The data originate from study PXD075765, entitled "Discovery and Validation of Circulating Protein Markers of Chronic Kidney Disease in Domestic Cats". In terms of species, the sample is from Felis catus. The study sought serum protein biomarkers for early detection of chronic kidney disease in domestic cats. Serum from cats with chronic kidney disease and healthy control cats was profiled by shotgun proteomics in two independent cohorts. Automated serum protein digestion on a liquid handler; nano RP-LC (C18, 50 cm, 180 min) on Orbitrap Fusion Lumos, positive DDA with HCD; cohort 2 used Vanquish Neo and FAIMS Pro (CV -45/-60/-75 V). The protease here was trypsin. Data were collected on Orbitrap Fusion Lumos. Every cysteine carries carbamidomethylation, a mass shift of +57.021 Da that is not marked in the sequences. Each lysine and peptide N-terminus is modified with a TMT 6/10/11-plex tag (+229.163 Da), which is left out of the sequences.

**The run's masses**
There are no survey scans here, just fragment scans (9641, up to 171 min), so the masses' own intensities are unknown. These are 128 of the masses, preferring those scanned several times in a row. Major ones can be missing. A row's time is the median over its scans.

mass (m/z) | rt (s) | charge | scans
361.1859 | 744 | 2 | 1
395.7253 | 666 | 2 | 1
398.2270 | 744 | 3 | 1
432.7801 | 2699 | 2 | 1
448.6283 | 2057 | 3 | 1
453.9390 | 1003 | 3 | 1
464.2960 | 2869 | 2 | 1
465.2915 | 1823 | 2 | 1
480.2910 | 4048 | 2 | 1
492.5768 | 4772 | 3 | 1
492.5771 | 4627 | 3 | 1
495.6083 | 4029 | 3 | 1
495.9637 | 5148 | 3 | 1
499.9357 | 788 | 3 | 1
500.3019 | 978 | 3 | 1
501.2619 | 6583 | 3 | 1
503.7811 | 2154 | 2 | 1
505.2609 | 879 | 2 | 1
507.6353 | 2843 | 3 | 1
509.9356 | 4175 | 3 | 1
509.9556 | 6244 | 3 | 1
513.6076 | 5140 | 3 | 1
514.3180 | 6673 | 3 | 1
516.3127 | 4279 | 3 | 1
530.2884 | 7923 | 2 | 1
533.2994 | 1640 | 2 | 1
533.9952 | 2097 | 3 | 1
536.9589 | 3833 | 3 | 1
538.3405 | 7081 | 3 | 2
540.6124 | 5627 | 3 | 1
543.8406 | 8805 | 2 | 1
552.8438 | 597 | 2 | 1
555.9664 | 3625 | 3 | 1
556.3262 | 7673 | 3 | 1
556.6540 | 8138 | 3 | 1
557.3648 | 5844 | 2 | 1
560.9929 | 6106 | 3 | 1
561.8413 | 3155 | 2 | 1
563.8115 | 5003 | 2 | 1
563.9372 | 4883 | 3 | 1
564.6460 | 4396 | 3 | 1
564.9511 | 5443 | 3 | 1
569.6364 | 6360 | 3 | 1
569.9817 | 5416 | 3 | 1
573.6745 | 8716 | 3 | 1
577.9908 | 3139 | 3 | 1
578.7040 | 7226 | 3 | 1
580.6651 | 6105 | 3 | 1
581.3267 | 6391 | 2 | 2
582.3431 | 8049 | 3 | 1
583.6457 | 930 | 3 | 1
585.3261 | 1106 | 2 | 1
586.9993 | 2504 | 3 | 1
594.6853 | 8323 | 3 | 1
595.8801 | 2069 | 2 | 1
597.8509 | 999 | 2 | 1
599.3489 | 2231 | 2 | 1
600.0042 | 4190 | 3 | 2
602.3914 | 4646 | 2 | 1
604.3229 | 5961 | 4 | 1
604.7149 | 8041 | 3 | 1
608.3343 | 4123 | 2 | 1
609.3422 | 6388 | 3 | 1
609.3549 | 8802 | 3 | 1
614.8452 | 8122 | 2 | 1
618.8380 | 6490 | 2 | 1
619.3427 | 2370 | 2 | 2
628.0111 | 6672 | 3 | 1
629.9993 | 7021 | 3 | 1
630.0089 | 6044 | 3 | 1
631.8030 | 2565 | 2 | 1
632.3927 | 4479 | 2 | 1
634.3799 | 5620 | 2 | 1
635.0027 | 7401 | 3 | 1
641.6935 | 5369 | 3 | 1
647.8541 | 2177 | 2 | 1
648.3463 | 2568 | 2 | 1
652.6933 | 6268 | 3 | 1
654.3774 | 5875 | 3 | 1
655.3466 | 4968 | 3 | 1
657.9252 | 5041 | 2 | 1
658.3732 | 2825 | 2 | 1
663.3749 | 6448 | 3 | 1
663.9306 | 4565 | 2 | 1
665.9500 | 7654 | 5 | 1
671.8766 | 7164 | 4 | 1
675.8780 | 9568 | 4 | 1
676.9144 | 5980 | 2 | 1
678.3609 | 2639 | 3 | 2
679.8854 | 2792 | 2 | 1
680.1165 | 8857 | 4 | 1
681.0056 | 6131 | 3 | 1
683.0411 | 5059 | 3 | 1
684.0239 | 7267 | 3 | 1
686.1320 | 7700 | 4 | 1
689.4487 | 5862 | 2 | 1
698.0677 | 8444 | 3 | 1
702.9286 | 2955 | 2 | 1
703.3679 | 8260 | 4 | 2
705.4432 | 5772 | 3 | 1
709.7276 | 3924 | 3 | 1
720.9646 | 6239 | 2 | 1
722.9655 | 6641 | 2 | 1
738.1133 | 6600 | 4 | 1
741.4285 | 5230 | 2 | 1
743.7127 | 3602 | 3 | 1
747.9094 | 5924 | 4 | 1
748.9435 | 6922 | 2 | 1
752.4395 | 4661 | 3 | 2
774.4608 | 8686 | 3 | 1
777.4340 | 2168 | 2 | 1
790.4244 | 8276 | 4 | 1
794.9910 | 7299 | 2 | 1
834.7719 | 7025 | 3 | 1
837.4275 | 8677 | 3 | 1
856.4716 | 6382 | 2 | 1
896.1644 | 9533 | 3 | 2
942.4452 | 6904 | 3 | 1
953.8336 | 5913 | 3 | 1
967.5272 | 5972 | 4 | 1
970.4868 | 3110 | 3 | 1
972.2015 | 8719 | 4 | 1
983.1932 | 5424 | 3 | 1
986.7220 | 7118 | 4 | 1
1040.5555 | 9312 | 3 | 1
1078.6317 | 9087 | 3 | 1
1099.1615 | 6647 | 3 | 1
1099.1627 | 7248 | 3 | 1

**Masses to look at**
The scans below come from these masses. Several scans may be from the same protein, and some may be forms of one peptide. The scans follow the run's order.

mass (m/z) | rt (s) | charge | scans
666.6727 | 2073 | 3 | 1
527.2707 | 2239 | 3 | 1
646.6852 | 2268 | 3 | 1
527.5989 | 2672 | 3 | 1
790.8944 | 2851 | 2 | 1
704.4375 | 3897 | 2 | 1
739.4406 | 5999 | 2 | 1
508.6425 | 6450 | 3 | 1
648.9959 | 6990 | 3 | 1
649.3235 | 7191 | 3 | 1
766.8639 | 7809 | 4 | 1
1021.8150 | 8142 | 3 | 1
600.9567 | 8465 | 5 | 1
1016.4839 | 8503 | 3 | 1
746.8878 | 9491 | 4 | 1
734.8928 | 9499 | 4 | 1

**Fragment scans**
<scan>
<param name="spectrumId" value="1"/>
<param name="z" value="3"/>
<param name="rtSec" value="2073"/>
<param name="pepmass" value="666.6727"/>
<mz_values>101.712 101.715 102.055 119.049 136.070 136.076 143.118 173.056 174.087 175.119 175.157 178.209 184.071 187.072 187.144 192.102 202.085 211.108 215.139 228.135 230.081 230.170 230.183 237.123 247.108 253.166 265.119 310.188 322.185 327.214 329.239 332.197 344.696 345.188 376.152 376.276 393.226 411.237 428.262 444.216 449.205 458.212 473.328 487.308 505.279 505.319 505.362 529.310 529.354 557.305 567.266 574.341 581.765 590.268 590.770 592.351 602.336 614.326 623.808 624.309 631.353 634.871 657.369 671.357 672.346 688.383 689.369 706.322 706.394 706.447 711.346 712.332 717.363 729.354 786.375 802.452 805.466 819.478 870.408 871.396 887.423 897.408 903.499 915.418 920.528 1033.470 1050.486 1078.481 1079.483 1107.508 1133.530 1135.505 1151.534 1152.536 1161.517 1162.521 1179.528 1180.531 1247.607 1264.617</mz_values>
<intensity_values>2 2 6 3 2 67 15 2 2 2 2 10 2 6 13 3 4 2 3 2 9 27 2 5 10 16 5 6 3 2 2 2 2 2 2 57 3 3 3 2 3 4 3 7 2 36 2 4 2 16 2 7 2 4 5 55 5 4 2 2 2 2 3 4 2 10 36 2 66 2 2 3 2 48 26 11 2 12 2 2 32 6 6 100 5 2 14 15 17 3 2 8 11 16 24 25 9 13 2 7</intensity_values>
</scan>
Ion assignments: -
Best candidate: unidentified

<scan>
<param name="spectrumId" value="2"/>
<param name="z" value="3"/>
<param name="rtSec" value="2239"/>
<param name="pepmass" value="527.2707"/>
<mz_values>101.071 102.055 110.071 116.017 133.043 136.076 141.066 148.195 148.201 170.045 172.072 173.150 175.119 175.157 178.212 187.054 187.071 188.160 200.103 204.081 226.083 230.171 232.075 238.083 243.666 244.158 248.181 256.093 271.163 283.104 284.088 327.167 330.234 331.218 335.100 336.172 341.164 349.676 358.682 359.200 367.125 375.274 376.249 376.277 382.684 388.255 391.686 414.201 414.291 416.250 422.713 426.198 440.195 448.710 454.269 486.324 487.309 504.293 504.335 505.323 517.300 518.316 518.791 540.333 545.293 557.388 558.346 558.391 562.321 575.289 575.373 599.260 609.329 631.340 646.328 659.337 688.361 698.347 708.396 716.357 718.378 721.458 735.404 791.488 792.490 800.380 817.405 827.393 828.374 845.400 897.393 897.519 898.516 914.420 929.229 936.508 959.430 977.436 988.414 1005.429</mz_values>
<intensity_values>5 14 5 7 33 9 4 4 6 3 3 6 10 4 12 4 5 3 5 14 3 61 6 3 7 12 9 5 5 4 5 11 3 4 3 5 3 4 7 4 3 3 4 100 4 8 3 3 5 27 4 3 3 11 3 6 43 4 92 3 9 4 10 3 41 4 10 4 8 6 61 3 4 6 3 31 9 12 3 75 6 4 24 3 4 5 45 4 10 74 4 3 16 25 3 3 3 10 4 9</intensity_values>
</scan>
Ion assignments: y1 +K at 376.277; y2 +Q at 504.335; y3 +A at 575.373; y4 +C at 735.404; b1 +W at 416.250; b2 +E at 545.293; b3 +N at 659.337; b4 +G at 716.357; b5 +E at 845.400; b6 +C at 1005.429; y2-H2O at 486.324; y2-NH3 at 487.309; y2-NH3(2+) at 244.158; y3-NH3 at 558.346; y4-NH3 at 718.378; b4-H2O at 698.347; b5-H2O at 827.393; b5-NH3 at 828.374; b6-NH3 at 988.414; a1 at 388.255; a2 at 517.300; a3 at 631.340; a4 at 688.361; a5 at 817.405; a6 at 977.436; internal-NG at 172.072; internal-GE at 187.071; internal-AQ at 200.103; internal-CA-CO at 204.081; internal-CA at 232.075; imm Q at 101.071; imm E at 102.055; imm C(cam) at 133.043; cleaved tag at 230.171
Best candidate: WENGECAQK
Reliability: 0.99

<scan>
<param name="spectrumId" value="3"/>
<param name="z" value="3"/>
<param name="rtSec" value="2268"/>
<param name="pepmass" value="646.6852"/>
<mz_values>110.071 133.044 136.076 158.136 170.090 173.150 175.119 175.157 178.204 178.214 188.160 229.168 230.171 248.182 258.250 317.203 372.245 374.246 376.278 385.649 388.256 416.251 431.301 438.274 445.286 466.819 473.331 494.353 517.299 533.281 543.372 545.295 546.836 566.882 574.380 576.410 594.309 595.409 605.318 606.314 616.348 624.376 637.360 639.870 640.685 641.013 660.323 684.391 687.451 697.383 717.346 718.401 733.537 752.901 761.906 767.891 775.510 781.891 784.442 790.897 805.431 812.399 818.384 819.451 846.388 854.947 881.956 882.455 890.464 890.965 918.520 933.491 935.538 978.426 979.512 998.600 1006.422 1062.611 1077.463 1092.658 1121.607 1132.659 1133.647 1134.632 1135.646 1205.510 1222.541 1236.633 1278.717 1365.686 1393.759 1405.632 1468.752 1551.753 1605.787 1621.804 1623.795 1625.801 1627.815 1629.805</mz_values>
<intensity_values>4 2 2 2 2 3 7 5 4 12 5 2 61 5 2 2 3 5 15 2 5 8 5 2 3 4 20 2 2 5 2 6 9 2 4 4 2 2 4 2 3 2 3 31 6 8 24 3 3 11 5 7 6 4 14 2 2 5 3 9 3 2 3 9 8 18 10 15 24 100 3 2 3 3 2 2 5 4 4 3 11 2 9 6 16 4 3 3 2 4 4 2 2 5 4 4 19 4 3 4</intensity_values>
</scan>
Compared with scan 2, this peptide measures about 358.24 Da heavier. The peaks in common include that scan's b1, b2 and y1.
Ion assignments: y1 +K at 376.278; y2 +K at 733.537; y3(2+) +Q at 431.301; y4(2+) +A at 466.819; y5 +C at 1092.658; y5(2+) at 546.836; y7(2+) +GE at 639.870; y8 +N[Deamidated] at 1393.759; y8(2+) at 697.383; y9(2+) +E at 761.906; b1 +W at 416.251; b2 +E at 545.295; b3 +N[Deamidated] at 660.323; b4 +G at 717.346; b5 +E at 846.388; b6 +C at 1006.422; b7 +A at 1077.463; b8 +Q at 1205.510; b9(2+) +K at 781.891; y9-H2O(2+) at 752.901; a1 at 388.256; a2 at 517.299; a6 at 978.426; parent-H2O(3+) at 640.685; parent-NH3(3+) at 641.013; imm C(cam) at 133.044; cleaved tag at 230.171
Best candidate: WEN[Deamidated]GECAQKK
Reliability: 0.99

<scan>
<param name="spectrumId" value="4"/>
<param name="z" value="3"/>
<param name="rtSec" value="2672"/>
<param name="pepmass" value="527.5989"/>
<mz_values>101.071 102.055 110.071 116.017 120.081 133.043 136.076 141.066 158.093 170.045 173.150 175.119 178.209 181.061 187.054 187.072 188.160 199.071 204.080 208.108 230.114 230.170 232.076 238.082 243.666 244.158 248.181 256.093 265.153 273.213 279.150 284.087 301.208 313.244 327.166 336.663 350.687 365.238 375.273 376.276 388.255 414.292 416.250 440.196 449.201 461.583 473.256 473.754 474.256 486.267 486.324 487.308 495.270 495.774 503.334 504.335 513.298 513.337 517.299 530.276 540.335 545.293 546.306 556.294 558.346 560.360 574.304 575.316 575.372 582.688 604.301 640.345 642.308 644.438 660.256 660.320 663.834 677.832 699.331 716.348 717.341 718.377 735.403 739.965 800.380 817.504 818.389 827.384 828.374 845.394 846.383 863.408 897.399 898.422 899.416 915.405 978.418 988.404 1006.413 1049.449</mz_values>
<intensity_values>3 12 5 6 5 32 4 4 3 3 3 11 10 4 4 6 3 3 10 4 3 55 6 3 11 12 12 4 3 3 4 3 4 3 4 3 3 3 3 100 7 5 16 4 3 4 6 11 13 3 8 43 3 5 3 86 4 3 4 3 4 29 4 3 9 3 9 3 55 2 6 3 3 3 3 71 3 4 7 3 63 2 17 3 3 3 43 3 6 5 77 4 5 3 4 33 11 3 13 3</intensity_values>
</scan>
Compared with scan 2, the neutral mass is about 0.98 Da heavier. Recurring here: that scan's b1, b2, y1, y2, y3 and y4. Moved by the same mass: scan 2's b3 to 660.320, b4 to 717.341, b5 to 846.383, b6 to 1006.413.
Ion assignments: y1 +K at 376.276; y2 +Q at 504.335; y3 +A at 575.372; y4 +C at 735.403; b1 +W at 416.250; b2 +E at 545.293; b3 +N[Deamidated] at 660.320; b4 +G at 717.341; b5 +E at 846.383; b6 +C at 1006.413; y2-H2O at 486.324; y2-NH3 at 487.308; y2-NH3(2+) at 244.158; y3-NH3 at 558.346; y4-NH3 at 718.377; b3-H2O at 642.308; b4-H2O at 699.331; b5-H2O at 828.374; b6-H2O at 988.404; a1 at 388.255; a2 at 517.299; a5 at 818.389; a6 at 978.418; internal-GE at 187.072; internal-CA-CO at 204.080; internal-CA at 232.076; imm Q at 101.071; imm E at 102.055; imm C(cam) at 133.043; cleaved tag at 230.170
Best candidate: WEN[Deamidated]GECAQK
Reliability: 0.99

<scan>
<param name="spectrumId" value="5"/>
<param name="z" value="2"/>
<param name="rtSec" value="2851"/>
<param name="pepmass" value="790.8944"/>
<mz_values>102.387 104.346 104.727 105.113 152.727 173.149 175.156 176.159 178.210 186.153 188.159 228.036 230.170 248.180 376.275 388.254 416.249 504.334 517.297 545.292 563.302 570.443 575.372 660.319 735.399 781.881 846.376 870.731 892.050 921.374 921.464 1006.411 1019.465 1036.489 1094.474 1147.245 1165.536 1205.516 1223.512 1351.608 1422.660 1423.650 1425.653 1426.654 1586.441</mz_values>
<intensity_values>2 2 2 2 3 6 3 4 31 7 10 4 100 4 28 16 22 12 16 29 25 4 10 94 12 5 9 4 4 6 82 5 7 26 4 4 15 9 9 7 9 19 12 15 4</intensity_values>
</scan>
The same neutral mass as scan 4, at another charge, but 3 min later. Recurring here: that scan's b2, b3, b5, b6, y1, y2, y3 and y4.
Ion assignments: y1 +K at 376.275; y2 +Q at 504.334; y3 +A at 575.372; y4 +C at 735.399; y6 +GE at 921.464; y7 +N[Deamidated] at 1036.489; y8 +E at 1165.536; b1 +W at 416.249; b2 +E at 545.292; b3 +N[Deamidated] at 660.319; b5 +GE at 846.376; b6 +C at 1006.411; b8 +AQ at 1205.516; y7-NH3 at 1019.465; a1 at 388.254; a2 at 517.297; parent-H2O(2+) at 781.881; cleaved tag at 230.170
Best candidate: WEN[Deamidated]GECAQK
Reliability: 0.99

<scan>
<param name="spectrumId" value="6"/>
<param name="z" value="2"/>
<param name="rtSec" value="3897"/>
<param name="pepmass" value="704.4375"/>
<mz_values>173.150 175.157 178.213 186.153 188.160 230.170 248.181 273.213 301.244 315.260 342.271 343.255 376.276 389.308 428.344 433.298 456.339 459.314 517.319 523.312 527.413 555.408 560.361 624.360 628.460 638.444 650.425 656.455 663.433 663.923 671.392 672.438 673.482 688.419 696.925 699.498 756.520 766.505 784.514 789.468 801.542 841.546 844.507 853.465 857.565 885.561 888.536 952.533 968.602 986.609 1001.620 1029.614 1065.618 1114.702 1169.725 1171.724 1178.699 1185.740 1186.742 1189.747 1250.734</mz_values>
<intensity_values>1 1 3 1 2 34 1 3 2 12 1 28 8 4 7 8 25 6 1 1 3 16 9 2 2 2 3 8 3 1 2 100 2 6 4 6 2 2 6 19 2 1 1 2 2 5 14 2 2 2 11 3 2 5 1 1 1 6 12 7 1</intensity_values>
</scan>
Ion assignments: y1 +K at 376.276; y2 +M[Oxidation] at 523.312; y3 +T at 624.360; y5 +TQ at 853.465; y6 +V at 952.533; y7 +I at 1065.618; b1 +L at 343.255; b2 +I at 456.339; b3 +V at 555.408; b4 +T at 656.455; b5 +Q at 784.514; b6 +T at 885.561; y2-CH4SO at 459.314; y3-CH4SO at 560.361; y4-CH4SO at 688.419; y5-CH4SO at 789.468; y6-CH4SO at 888.536; y7-CH4SO at 1001.620; b4-H2O at 638.444; b5-H2O at 766.505; b7-CH4SO at 968.602; a1 at 315.260; a2 at 428.344; a3 at 527.413; a4 at 628.460; a5 at 756.520; a6 at 857.565; parent-CH4SO(2+) at 672.438; cleaved tag at 230.170
Best candidate: LIVTQTM[Oxidation]K
Reliability: 0.99

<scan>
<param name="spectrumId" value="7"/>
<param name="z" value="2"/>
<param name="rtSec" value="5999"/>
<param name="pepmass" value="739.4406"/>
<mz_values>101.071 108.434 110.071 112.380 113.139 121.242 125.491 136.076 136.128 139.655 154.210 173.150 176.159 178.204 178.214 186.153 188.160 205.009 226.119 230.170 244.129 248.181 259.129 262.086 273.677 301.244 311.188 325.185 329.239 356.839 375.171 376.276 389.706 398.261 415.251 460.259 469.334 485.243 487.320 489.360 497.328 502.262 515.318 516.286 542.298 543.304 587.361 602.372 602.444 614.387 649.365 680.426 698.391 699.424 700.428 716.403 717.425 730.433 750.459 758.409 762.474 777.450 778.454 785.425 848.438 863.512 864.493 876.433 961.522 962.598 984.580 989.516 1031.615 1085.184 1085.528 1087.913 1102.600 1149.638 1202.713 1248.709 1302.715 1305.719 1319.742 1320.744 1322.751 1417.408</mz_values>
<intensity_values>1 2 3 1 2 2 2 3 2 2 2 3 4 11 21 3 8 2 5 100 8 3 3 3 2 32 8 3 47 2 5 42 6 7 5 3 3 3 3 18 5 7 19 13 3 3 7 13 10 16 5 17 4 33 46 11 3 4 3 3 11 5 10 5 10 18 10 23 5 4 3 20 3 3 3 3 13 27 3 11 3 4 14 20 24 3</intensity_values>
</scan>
Ion assignments: -
Best candidate: no confident match

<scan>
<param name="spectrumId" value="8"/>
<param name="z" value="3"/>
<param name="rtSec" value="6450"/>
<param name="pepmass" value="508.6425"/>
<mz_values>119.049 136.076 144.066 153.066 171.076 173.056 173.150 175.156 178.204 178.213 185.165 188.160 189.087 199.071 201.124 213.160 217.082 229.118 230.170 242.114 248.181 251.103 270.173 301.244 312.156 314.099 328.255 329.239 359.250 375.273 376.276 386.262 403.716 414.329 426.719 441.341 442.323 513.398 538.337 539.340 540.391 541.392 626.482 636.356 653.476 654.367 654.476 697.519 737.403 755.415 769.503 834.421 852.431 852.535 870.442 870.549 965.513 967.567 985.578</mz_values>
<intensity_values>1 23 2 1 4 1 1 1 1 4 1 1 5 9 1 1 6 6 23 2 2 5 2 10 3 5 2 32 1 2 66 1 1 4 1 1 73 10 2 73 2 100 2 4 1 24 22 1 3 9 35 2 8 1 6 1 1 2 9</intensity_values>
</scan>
Ion assignments: y1 +K at 376.276; y2 +Y at 539.340; y2(2+) at 270.173; y3 +D at 654.367; y4 +T at 755.415; y5 +D at 870.442; b1 +V at 329.239; b2 +L at 442.323; b3 +V at 541.392; b4 +L at 654.476; b5 +D at 769.503; b6 +T at 870.549; b7 +D at 985.578; y1-NH3 at 359.250; y3-H2O at 636.356; y4-H2O at 737.403; y5-H2O at 852.431; y5-H2O(2+) at 426.719; y6-H2O at 965.513; b6-H2O at 852.535; b7-H2O at 967.567; a1 at 301.244; a2 at 414.329; a3 at 513.398; a4 at 626.482; internal-LV-CO at 185.165; internal-DT-CO at 189.087; internal-DT-H2O at 199.071; internal-LD-CO at 201.124; internal-LV at 213.160; internal-DT at 217.082; internal-LD at 229.118; imm Y at 136.076; cleaved tag at 230.170
Best candidate: VLVLDTDYK
Reliability: 0.99

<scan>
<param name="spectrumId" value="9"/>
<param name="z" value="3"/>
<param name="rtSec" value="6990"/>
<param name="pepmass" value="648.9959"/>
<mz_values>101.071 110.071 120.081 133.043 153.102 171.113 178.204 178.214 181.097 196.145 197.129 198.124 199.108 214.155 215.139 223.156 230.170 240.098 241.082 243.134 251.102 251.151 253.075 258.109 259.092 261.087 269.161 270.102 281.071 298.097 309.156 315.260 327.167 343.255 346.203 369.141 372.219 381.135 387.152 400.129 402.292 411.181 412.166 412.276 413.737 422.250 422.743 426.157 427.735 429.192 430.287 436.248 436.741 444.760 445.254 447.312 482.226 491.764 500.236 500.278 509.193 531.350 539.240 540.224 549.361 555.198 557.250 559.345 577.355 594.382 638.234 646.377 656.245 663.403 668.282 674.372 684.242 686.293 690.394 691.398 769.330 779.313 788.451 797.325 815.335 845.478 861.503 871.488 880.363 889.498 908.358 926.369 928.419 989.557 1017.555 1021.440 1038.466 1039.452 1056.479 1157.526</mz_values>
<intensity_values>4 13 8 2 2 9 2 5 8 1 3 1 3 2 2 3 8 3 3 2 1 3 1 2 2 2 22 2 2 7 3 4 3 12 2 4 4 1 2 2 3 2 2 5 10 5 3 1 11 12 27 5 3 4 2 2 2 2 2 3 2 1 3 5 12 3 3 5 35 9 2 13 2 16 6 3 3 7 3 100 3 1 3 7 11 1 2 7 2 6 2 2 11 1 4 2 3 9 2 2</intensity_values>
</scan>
Ion assignments: y2 +HI at 269.161; y3 +C at 429.192; y4 +Q at 557.250; y5 +E at 686.293; y6 +E at 815.335; y7 +L at 928.419; y8 +Q at 1056.479; y9 +T at 1157.526; b1 +L at 343.255; b2 +S at 430.287; b3 +F at 577.355; b4 +N at 691.398; b5 +P at 788.451; b6 +T at 889.498; b7 +Q at 1017.555; y2-H2O at 251.151; y3-H2O at 411.181; y4-H2O at 539.240; y4-NH3 at 540.224; y5-H2O at 668.282; y6-H2O at 797.325; y8-H2O at 1038.466; y8-NH3 at 1039.452; b2-H2O at 412.276; b3-H2O at 559.345; b4-NH3 at 674.372; b6-H2O at 871.488; a1 at 315.260; a2 at 402.292; a3 at 549.361; a4 at 663.403; a6 at 861.503; a7 at 989.557; internal-PT-CO at 171.113; internal-PT-H2O at 181.097; internal-PT at 199.108; internal-LE-CO at 215.139; internal-EQ-H2O at 240.098; internal-EE-H2O at 241.082; internal-LE at 243.134; internal-EQ at 258.109; internal-EE at 259.092; internal-CH-CO at 270.102; internal-CH at 298.097; internal-PTQ-H2O at 309.156; internal-PTQ at 327.167; internal-EEQ-H2O at 369.141; internal-EEQ at 387.152; internal-QCH at 426.157; internal-QLEE at 500.236; internal-EQCH at 555.198; imm Q at 101.071; imm H at 110.071; imm F at 120.081; imm C(cam) at 133.043; cleaved tag at 230.170
Best candidate: LSFNPTQLEEQCHI
Reliability: 0.99

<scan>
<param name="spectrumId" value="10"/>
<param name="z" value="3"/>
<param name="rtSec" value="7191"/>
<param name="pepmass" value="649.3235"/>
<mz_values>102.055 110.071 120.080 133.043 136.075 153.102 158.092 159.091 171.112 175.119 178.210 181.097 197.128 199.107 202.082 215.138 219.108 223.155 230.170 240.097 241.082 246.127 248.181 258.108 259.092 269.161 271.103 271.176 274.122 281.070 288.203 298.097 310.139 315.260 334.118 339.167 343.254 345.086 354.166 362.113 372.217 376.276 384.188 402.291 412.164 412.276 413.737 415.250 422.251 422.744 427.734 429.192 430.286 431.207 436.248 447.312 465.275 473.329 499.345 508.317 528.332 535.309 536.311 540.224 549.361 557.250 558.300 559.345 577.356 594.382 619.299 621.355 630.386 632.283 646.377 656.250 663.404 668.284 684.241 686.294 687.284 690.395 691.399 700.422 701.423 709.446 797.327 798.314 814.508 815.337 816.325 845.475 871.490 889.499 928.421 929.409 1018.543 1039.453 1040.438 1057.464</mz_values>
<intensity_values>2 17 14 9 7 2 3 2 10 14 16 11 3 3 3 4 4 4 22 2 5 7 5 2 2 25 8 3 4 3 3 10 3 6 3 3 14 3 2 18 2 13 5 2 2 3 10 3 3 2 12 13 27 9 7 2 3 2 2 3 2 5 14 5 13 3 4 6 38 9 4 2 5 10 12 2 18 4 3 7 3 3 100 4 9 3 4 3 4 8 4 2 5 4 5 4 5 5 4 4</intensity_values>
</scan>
Relative to scan 9, the neutral mass is about 0.98 Da heavier. Recurring here: that scan's b4, b6, y2, y3, y4, y5, y6 and y7. Shifted by that mass: scan 9's b7 to 1018.543, y8 to 1057.464.
Ion assignments: y2 +HI at 269.161; y3 +C at 429.192; y4 +Q at 557.250; y5 +E at 686.294; y6 +E at 815.337; y7 +L at 928.421; y8 +Q[Deamidated] at 1057.464; b1 +L at 343.254; b2 +S at 430.286; b3 +F at 577.356; b4 +N at 691.399; b6 +PT at 889.499; b7 +Q[Deamidated] at 1018.543; y4-NH3 at 540.224; y5-H2O at 668.284; y6-H2O at 797.327; y6-NH3 at 798.314; y8-H2O at 1039.453; y8-NH3 at 1040.438; b2-H2O at 412.276; b3-H2O at 559.345; b6-H2O at 871.490; a1 at 315.260; a2 at 402.291; a3 at 549.361; a4 at 663.404; internal-PT-CO at 171.112; internal-PT-H2O at 181.097; internal-PT at 199.107; internal-EQ-H2O at 240.097; internal-EE-H2O at 241.082; internal-EQ at 258.108; internal-EE at 259.092; internal-CH at 298.097; imm E at 102.055; imm H at 110.071; imm F at 120.080; imm C(cam) at 133.043; cleaved tag at 230.170
Best candidate: LSFNPTQ[Deamidated]LEEQCHI
Reliability: 0.99

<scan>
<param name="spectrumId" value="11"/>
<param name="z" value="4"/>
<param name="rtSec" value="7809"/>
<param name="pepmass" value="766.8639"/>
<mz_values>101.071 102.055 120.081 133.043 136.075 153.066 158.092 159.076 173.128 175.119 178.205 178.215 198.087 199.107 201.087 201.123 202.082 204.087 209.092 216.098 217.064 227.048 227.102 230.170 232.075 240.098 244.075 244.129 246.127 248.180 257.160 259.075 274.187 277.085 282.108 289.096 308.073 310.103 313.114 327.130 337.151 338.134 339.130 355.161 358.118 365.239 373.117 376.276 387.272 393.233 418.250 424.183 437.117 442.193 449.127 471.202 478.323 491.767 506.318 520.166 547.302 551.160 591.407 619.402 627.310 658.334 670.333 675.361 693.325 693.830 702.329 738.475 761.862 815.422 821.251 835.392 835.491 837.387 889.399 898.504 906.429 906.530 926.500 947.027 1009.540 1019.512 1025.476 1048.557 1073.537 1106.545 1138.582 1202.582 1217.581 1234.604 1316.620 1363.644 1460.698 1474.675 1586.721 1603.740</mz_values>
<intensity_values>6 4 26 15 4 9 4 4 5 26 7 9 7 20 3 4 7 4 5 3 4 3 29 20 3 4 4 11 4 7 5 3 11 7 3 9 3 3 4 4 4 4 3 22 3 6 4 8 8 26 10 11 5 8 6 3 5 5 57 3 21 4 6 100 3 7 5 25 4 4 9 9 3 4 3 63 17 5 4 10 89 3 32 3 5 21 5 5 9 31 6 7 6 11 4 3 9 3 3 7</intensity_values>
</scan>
Ion assignments: y1 +R at 175.119; y2 +V at 274.187; y3 +L at 387.272; y4 +C at 547.302; y5 +Q at 675.361; y6 +C at 835.392; y7 +A at 906.429; y8 +L at 1019.512; y9 +S at 1106.545; y10 +Q at 1234.604; y11 +E at 1363.644; y12 +P at 1460.698; b1 +Y at 393.233; b2 +L at 506.318; b3 +L at 619.402; b5 +FC at 926.500; b6 +M[Oxidation] at 1073.537; b7 +E at 1202.582; b8 +N at 1316.620; b11 +SAE at 1603.740; y1-NH3 at 158.092; y2-NH3 at 257.160; y5-NH3 at 658.334; y7-NH3 at 889.399; y10-NH3 at 1217.581; b6-CH4SO at 1009.540; b7-CH4SO at 1138.582; a1 at 365.239; a2 at 478.323; a3 at 591.407; a5 at 898.504; internal-SA at 159.076; internal-SL-CO at 173.128; internal-QS-H2O at 198.087; internal-EP-CO at 199.107; internal-AE at 201.087; internal-SL at 201.123; internal-NS at 202.082; internal-EP-H2O at 209.092; internal-QS at 216.098; internal-EP at 227.102; internal-AC at 232.075; internal-M[Oxidation]E-H2O at 259.075; internal-M[Oxidation]E at 277.085; internal-CQ at 289.096; internal-CM[Oxidation] at 308.073; internal-PEQ-H2O at 337.151; internal-PEQ at 355.161; internal-CM[Oxidation]E at 437.117; internal-PEQS at 442.193; internal-CQC at 449.127; internal-ACQC at 520.166; internal-CM[Oxidation]EN at 551.160; imm Q at 101.071; imm E at 102.055; imm F at 120.081; imm C(cam) at 133.043; imm Y at 136.075; cleaved tag at 230.170
Best candidate: YLLFCM[Oxidation]ENSAEPEQSLACQCLVR picked at isotope +1
Reliability: 0.99

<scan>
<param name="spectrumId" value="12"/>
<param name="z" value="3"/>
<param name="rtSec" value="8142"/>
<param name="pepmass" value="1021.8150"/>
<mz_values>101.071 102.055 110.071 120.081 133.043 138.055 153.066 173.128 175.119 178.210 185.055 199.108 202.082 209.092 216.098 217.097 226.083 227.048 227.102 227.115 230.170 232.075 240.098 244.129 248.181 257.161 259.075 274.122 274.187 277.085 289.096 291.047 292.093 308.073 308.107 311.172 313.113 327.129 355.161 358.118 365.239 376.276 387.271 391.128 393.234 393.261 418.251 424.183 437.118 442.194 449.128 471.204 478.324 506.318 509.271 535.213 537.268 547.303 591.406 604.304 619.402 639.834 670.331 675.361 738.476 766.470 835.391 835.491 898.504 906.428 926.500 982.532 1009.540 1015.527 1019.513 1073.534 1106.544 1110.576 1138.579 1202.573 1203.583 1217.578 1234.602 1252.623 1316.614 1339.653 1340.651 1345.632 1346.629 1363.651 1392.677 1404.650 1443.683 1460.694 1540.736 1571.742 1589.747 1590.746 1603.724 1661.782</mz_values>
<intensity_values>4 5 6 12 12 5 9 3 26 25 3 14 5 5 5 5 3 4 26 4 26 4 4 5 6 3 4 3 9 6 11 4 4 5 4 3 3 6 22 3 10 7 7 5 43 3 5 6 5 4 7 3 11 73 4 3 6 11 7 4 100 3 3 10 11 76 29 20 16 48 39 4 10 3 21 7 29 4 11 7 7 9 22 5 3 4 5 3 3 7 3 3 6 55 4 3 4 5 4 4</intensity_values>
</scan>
Ion assignments: y1 +R at 175.119; y2 +V at 274.187; y3 +L at 387.271; y4 +C at 547.303; y5 +Q at 675.361; y6 +C at 835.391; y7 +A at 906.428; y8 +L at 1019.513; y9 +S at 1106.544; y10 +Q at 1234.602; y11 +E at 1363.651; y12 +P at 1460.694; y13 +E at 1589.747; b1 +Y at 393.234; b2 +L at 506.318; b3 +L at 619.402; b4 +F at 766.470; b5 +C at 926.500; b6 +M[Oxidation] at 1073.534; b7 +E at 1202.573; b8 +N at 1316.614; b11 +SAE at 1603.724; y2-NH3 at 257.161; y10-NH3 at 1217.578; y11-H2O at 1345.632; y11-NH3 at 1346.629; y12-NH3 at 1443.683; y13-H2O at 1571.742; b6-CH4SO at 1009.540; b7-CH4SO at 1138.579; b8-CH4SO at 1252.623; b9-CH4SO at 1339.653; a1 at 365.239; a2 at 478.324; a3 at 591.406; a4 at 738.476; a5 at 898.504; internal-EP-CO at 199.108; internal-NS at 202.082; internal-EP-H2O at 209.092; internal-QS at 216.098; internal-EP at 227.102; internal-AC at 232.075; internal-M[Oxidation]E-H2O at 259.075; internal-CL at 274.122; internal-M[Oxidation]E at 277.085; internal-CQ at 289.096; internal-CM[Oxidation] at 308.073; internal-FC at 308.107; internal-PEQ at 355.161; internal-M[Oxidation]EN at 391.128; internal-CM[Oxidation]E at 437.118; internal-PEQS at 442.194; internal-CQC at 449.128; imm Q at 101.071; imm E at 102.055; imm F at 120.081; imm C(cam) at 133.043; cleaved tag at 230.170; b7 13C at 1203.583; b9-CH4SO 13C at 1340.651; y13 13C at 1590.746
Best candidate: YLLFCM[Oxidation]ENSAEPEQSLACQCLVR
Reliability: 0.99

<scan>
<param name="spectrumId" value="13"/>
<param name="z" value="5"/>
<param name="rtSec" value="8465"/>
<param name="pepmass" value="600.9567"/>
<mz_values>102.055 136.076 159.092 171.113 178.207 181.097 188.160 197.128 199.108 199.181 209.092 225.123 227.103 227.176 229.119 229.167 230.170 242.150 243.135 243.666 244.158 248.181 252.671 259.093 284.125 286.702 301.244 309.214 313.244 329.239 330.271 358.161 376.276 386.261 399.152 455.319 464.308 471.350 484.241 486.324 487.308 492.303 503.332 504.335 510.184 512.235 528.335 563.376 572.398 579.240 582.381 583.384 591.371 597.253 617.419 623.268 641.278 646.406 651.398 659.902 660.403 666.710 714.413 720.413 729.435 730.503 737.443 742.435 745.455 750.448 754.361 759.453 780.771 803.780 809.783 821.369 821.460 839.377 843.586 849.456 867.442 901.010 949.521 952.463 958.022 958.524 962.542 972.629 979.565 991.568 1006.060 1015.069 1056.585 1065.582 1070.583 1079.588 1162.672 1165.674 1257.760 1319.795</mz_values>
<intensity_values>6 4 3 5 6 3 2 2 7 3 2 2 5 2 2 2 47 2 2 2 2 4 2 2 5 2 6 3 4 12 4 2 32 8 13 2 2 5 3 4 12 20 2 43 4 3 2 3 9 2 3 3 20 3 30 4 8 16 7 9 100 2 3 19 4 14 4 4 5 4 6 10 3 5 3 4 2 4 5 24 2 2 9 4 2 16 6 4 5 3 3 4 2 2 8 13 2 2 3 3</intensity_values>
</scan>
Ion assignments: y1 +K at 376.276; y2 +Q at 504.335; y2(2+) at 252.671; y3 +L at 617.419; y3(2+) at 309.214; y4 +L at 730.503; y5 +I at 843.586; y6 +E at 972.629; y9 +GDL at 1257.760; y11(2+) +PE at 742.435; b1 +V at 329.239; b2 +Y at 492.303; b3 +V at 591.371; b4 +E at 720.413; b5 +E at 849.456; b6 +L at 962.542; b7 +K at 1319.795; b7(2+) at 660.403; b9(2+) +PT at 759.453; b12(2+) +PEG at 901.010; b13(2+) +D at 958.524; b14(2+) +L at 1015.069; b15(2+) +E at 1079.588; y2-H2O at 486.324; y2-NH3 at 487.308; y2-NH3(2+) at 244.158; b7-H2O(2+) at 651.398; b9-H2O(2+) at 750.448; b13-H2O(2+) at 949.521; b14-H2O(2+) at 1006.060; b15-H2O(2+) at 1070.583; a1 at 301.244; a2 at 464.308; a3 at 563.376; a5 at 821.460; internal-PT-CO at 171.113; internal-PT-H2O at 181.097; internal-PT at 199.108; internal-IL-CO at 199.181; internal-PE-H2O at 209.092; internal-EL-H2O at 225.123; internal-PE at 227.103; internal-IL at 227.176; internal-VE at 229.119; internal-LQ at 242.150; internal-EL at 243.135; internal-EE at 259.093; internal-PEG at 284.125; internal-VEE at 358.161; internal-PEGD at 399.152; internal-KP at 455.319; internal-LK at 471.350; internal-PEGDL at 512.235; internal-PTPEGD at 597.253; internal-PEGDLE at 641.278; internal-EELK at 729.435; imm E at 102.055; imm Y at 136.076; cleaved tag at 230.170
Best candidate: VYVEELKPTPEGDLEILLQK
Reliability: 0.99

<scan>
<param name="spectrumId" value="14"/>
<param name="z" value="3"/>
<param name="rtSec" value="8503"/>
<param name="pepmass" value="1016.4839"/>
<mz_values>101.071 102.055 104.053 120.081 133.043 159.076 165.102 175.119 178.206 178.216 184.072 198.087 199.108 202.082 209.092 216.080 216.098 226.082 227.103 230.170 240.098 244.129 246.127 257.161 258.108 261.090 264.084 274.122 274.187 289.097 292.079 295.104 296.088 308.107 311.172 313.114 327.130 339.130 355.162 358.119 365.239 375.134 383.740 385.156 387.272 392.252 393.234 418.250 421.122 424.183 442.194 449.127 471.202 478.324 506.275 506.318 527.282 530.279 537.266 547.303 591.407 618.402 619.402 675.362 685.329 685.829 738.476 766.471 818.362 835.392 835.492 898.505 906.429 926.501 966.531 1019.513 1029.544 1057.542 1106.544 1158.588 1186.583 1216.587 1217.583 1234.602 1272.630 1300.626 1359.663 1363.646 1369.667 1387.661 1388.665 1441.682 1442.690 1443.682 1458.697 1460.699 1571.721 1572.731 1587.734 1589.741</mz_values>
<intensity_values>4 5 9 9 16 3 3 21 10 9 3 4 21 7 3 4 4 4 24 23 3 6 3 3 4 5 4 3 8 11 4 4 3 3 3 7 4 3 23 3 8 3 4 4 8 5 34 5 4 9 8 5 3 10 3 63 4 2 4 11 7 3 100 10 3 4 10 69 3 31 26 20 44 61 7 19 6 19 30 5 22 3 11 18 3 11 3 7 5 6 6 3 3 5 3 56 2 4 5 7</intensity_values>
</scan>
Against scan 12, this peptide measures about 15.99 Da lighter. Shared peaks include scan 12's y6, y7, y8, y9, y10, y11, y12 and y13. Moved by the same mass: scan 12's b6 to 1057.542, b7 to 1186.583, b8 to 1300.626, b11 to 1587.734.
Ion assignments: y1 +R at 175.119; y2 +V at 274.187; y3 +L at 387.272; y4 +C at 547.303; y5 +Q at 675.362; y6 +C at 835.392; y7 +A at 906.429; y8 +L at 1019.513; y9 +S at 1106.544; y10 +Q at 1234.602; y11 +E at 1363.646; y12 +P at 1460.699; y13 +E at 1589.741; b1 +Y at 393.234; b2 +L at 506.318; b3 +L at 619.402; b4 +F at 766.471; b5 +C at 926.501; b6 +M at 1057.542; b7 +E at 1186.583; b8 +N at 1300.626; b9 +S at 1387.661; b10 +A at 1458.697; b11 +E at 1587.734; y2-NH3 at 257.161; y4-NH3 at 530.279; y6-NH3 at 818.362; y10-H2O at 1216.587; y10-NH3 at 1217.583; y12-H2O at 1442.690; y12-NH3 at 1443.682; y13-H2O at 1571.721; b10-NH3 at 1441.682; a1 at 365.239; a2 at 478.324; a3 at 591.407; a4 at 738.476; a5 at 898.505; a6 at 1029.544; a7 at 1158.588; a8 at 1272.630; a9 at 1359.663; internal-SA at 159.076; internal-NS-H2O at 184.072; internal-QS-H2O at 198.087; internal-EP-CO at 199.108; internal-NS at 202.082; internal-EP-H2O at 209.092; internal-QS at 216.098; internal-EP at 227.103; internal-EQ-H2O at 240.098; internal-CL-CO at 246.127; internal-EQ at 258.108; internal-ME at 261.090; internal-CM-CO at 264.084; internal-CL at 274.122; internal-CQ at 289.097; internal-CM at 292.079; internal-FC at 308.107; internal-PEQ at 355.162; internal-MEN at 375.134; internal-CME at 421.122; internal-PEQS at 442.194; internal-CQC at 449.127; imm Q at 101.071; imm E at 102.055; imm M at 104.053; imm F at 120.081; imm C(cam) at 133.043; cleaved tag at 230.170; b9 13C at 1388.665; y13-H2O 13C at 1572.731
Best candidate: YLLFCMENSAEPEQSLACQCLVR
Reliability: 0.99

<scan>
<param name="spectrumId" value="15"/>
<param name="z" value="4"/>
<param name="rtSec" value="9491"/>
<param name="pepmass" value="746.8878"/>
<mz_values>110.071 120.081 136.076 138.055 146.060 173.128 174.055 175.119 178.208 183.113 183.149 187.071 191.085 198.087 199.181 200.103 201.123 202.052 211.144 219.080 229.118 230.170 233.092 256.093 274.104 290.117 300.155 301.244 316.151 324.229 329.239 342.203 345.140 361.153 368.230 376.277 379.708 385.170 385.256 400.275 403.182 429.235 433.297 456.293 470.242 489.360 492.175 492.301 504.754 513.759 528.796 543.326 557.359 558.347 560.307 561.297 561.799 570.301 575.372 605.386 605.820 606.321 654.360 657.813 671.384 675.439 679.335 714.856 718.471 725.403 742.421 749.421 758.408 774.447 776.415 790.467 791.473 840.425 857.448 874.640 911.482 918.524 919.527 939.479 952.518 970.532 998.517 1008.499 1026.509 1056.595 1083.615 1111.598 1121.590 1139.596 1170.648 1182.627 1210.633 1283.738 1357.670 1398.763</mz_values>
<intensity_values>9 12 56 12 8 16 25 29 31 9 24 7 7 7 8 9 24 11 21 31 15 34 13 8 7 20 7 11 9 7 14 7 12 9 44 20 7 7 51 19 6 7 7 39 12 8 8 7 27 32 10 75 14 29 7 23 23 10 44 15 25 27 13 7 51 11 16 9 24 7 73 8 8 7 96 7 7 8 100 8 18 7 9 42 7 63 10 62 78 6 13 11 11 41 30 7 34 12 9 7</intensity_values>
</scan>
Ion assignments: y1 +R at 175.119; y3 +PL at 385.256; y4 +A at 456.293; y5 +S at 543.326; y6 +Q at 671.384; y7 +A at 742.421; y8 +D at 857.448; y9 +L at 970.532; y10 +L at 1083.615; y11 +S at 1170.648; y12 +I at 1283.738; y13 +D at 1398.763; b1 +V at 329.239; b2 +A at 400.275; b4 +GT at 558.347; b5 +W[Dioxidation] at 776.415; b6 +Y at 939.479; b7 +S at 1026.509; b8 +L at 1139.596; b9 +A at 1210.633; b10 +M[Oxidation] at 1357.670; y3-NH3 at 368.230; y6-NH3 at 654.360; y8-NH3 at 840.425; y9-H2O at 952.518; b5-H2O at 758.408; b7-H2O at 1008.499; b8-H2O at 1121.590; a1 at 301.244; a6 at 911.482; a7 at 998.517; a8 at 1111.598; internal-SL-CO at 173.128; internal-SL-H2O at 183.113; internal-PL-CO at 183.149; internal-DA at 187.071; internal-AM[Oxidation]-CO at 191.085; internal-AQ at 200.103; internal-SL at 201.123; internal-PL at 211.144; internal-AM[Oxidation] at 219.080; internal-DI at 229.118; internal-ASD-H2O at 256.093; internal-ASD at 274.104; internal-AM[Oxidation]A at 290.117; internal-LDA at 300.155; internal-SDI at 316.151; internal-LLD at 342.203; internal-AASD at 345.140; internal-AM[Oxidation]AA at 361.153; internal-SDIS at 403.182; internal-DISL at 429.235; imm Y at 136.076; cleaved tag at 230.170
Best candidate: VAGTW[Dioxidation]YSLAM[Oxidation]AASDISLLDAQSAPLR
Reliability: 0.90

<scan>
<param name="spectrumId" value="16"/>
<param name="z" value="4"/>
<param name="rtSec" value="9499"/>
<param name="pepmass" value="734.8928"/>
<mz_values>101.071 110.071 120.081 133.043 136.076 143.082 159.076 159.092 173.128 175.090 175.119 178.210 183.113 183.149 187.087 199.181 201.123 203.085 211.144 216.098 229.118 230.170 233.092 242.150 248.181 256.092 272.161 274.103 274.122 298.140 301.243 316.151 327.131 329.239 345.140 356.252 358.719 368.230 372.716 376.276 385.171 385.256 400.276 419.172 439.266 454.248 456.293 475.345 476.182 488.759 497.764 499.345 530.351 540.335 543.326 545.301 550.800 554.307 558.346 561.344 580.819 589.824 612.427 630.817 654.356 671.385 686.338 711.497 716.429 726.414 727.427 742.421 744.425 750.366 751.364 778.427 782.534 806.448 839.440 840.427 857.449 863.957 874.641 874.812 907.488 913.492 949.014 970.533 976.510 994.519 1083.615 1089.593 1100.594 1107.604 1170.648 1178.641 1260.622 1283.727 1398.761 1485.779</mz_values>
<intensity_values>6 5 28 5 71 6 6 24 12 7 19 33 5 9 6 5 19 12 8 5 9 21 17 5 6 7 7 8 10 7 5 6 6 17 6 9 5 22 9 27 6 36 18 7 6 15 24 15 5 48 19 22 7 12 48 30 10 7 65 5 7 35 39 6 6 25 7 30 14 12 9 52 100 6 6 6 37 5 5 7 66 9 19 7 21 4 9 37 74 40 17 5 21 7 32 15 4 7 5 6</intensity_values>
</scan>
Relative to scan 15, the neutral mass is about 47.98 Da lighter. Shared peaks include that scan's y6, y7, y8, y9, y10, y11, y12 and y13.
Ion assignments: y1 +R at 175.119; y3 +PL at 385.256; y4 +A at 456.293; y5 +S at 543.326; y6 +Q at 671.385; y7 +A at 742.421; y8 +D at 857.449; y9 +L at 970.533; y10 +L at 1083.615; y11 +S at 1170.648; y12 +I at 1283.727; y13 +D at 1398.761; y14 +S at 1485.779; b1 +V at 329.239; b2 +A at 400.276; b4 +GT at 558.346; b5 +W at 744.425; b6 +Y at 907.488; b7 +S at 994.519; b8 +L at 1107.604; b9 +A at 1178.641; y3-NH3 at 368.230; y4-NH3 at 439.266; y6-NH3 at 654.356; y8-H2O at 839.440; y8-NH3 at 840.427; y24-NH3(2+) at 1260.622; b4-H2O at 540.335; b5-H2O at 726.414; b7-H2O at 976.510; b8-H2O at 1089.593; a1 at 301.243; a4 at 530.351; a5 at 716.429; internal-AA at 143.082; internal-GT at 159.076; internal-SL-CO at 173.128; internal-AM-CO at 175.090; internal-SL-H2O at 183.113; internal-PL-CO at 183.149; internal-SL at 201.123; internal-AM at 203.085; internal-PL at 211.144; internal-QS at 216.098; internal-DI at 229.118; internal-ASD-H2O at 256.092; internal-SLA at 272.161; internal-ASD at 274.103; internal-AMA at 274.122; internal-SDI-H2O at 298.140; internal-SDI at 316.151; internal-AASD at 345.140; imm Q at 101.071; imm Y at 136.076; imm W at 159.092; cleaved tag at 230.170
Best candidate: VAGTWYSLAMAASDISLLDAQSAPLR
Reliability: 0.99

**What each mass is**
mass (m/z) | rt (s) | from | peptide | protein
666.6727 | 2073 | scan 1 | unassigned | -
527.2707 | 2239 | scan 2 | WENGECAQK | LGB of Bos taurus, a contaminant
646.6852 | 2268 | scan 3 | WEN[Deamidated]GECAQKK | LGB of Bos taurus, a contaminant
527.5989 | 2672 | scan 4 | WEN[Deamidated]GECAQK | LGB of Bos taurus, a contaminant
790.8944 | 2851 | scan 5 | WEN[Deamidated]GECAQK | LGB of Bos taurus, a contaminant
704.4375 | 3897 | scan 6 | LIVTQTM[Oxidation]K | LGB of Bos taurus, a contaminant
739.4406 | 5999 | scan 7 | unassigned | -
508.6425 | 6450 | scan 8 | VLVLDTDYK | LGB of Bos taurus, a contaminant
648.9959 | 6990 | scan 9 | LSFNPTQLEEQCHI | LGB of Bos taurus, a contaminant
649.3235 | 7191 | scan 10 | LSFNPTQ[Deamidated]LEEQCHI | LGB of Bos taurus, a contaminant
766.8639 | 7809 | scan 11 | YLLFCM[Oxidation]ENSAEPEQSLACQCLVR picked at isotope +1 | LGB of Bos taurus, a contaminant
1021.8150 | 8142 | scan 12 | YLLFCM[Oxidation]ENSAEPEQSLACQCLVR | LGB of Bos taurus, a contaminant
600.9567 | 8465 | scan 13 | VYVEELKPTPEGDLEILLQK | LGB of Bos taurus, a contaminant
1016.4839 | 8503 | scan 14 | YLLFCMENSAEPEQSLACQCLVR | LGB of Bos taurus, a contaminant
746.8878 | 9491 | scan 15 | VAGTW[Dioxidation]YSLAM[Oxidation]AASDISLLDAQSAPLR | LGB of Bos taurus, a contaminant
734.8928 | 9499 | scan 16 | VAGTWYSLAMAASDISLLDAQSAPLR | LGB of Bos taurus, a contaminant

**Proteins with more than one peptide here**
- Scans 2, 3, 4, 5, 6, 8, 9, 10, 11, 12, 13, 14, 15 and 16: 8 peptides of Beta-lactoglobulin (LGB, P02754, Bos taurus), a common contaminant. These scans cover residues 17-24, 31-86, 108-116, 118-140 and 165-178 of its 178 residues.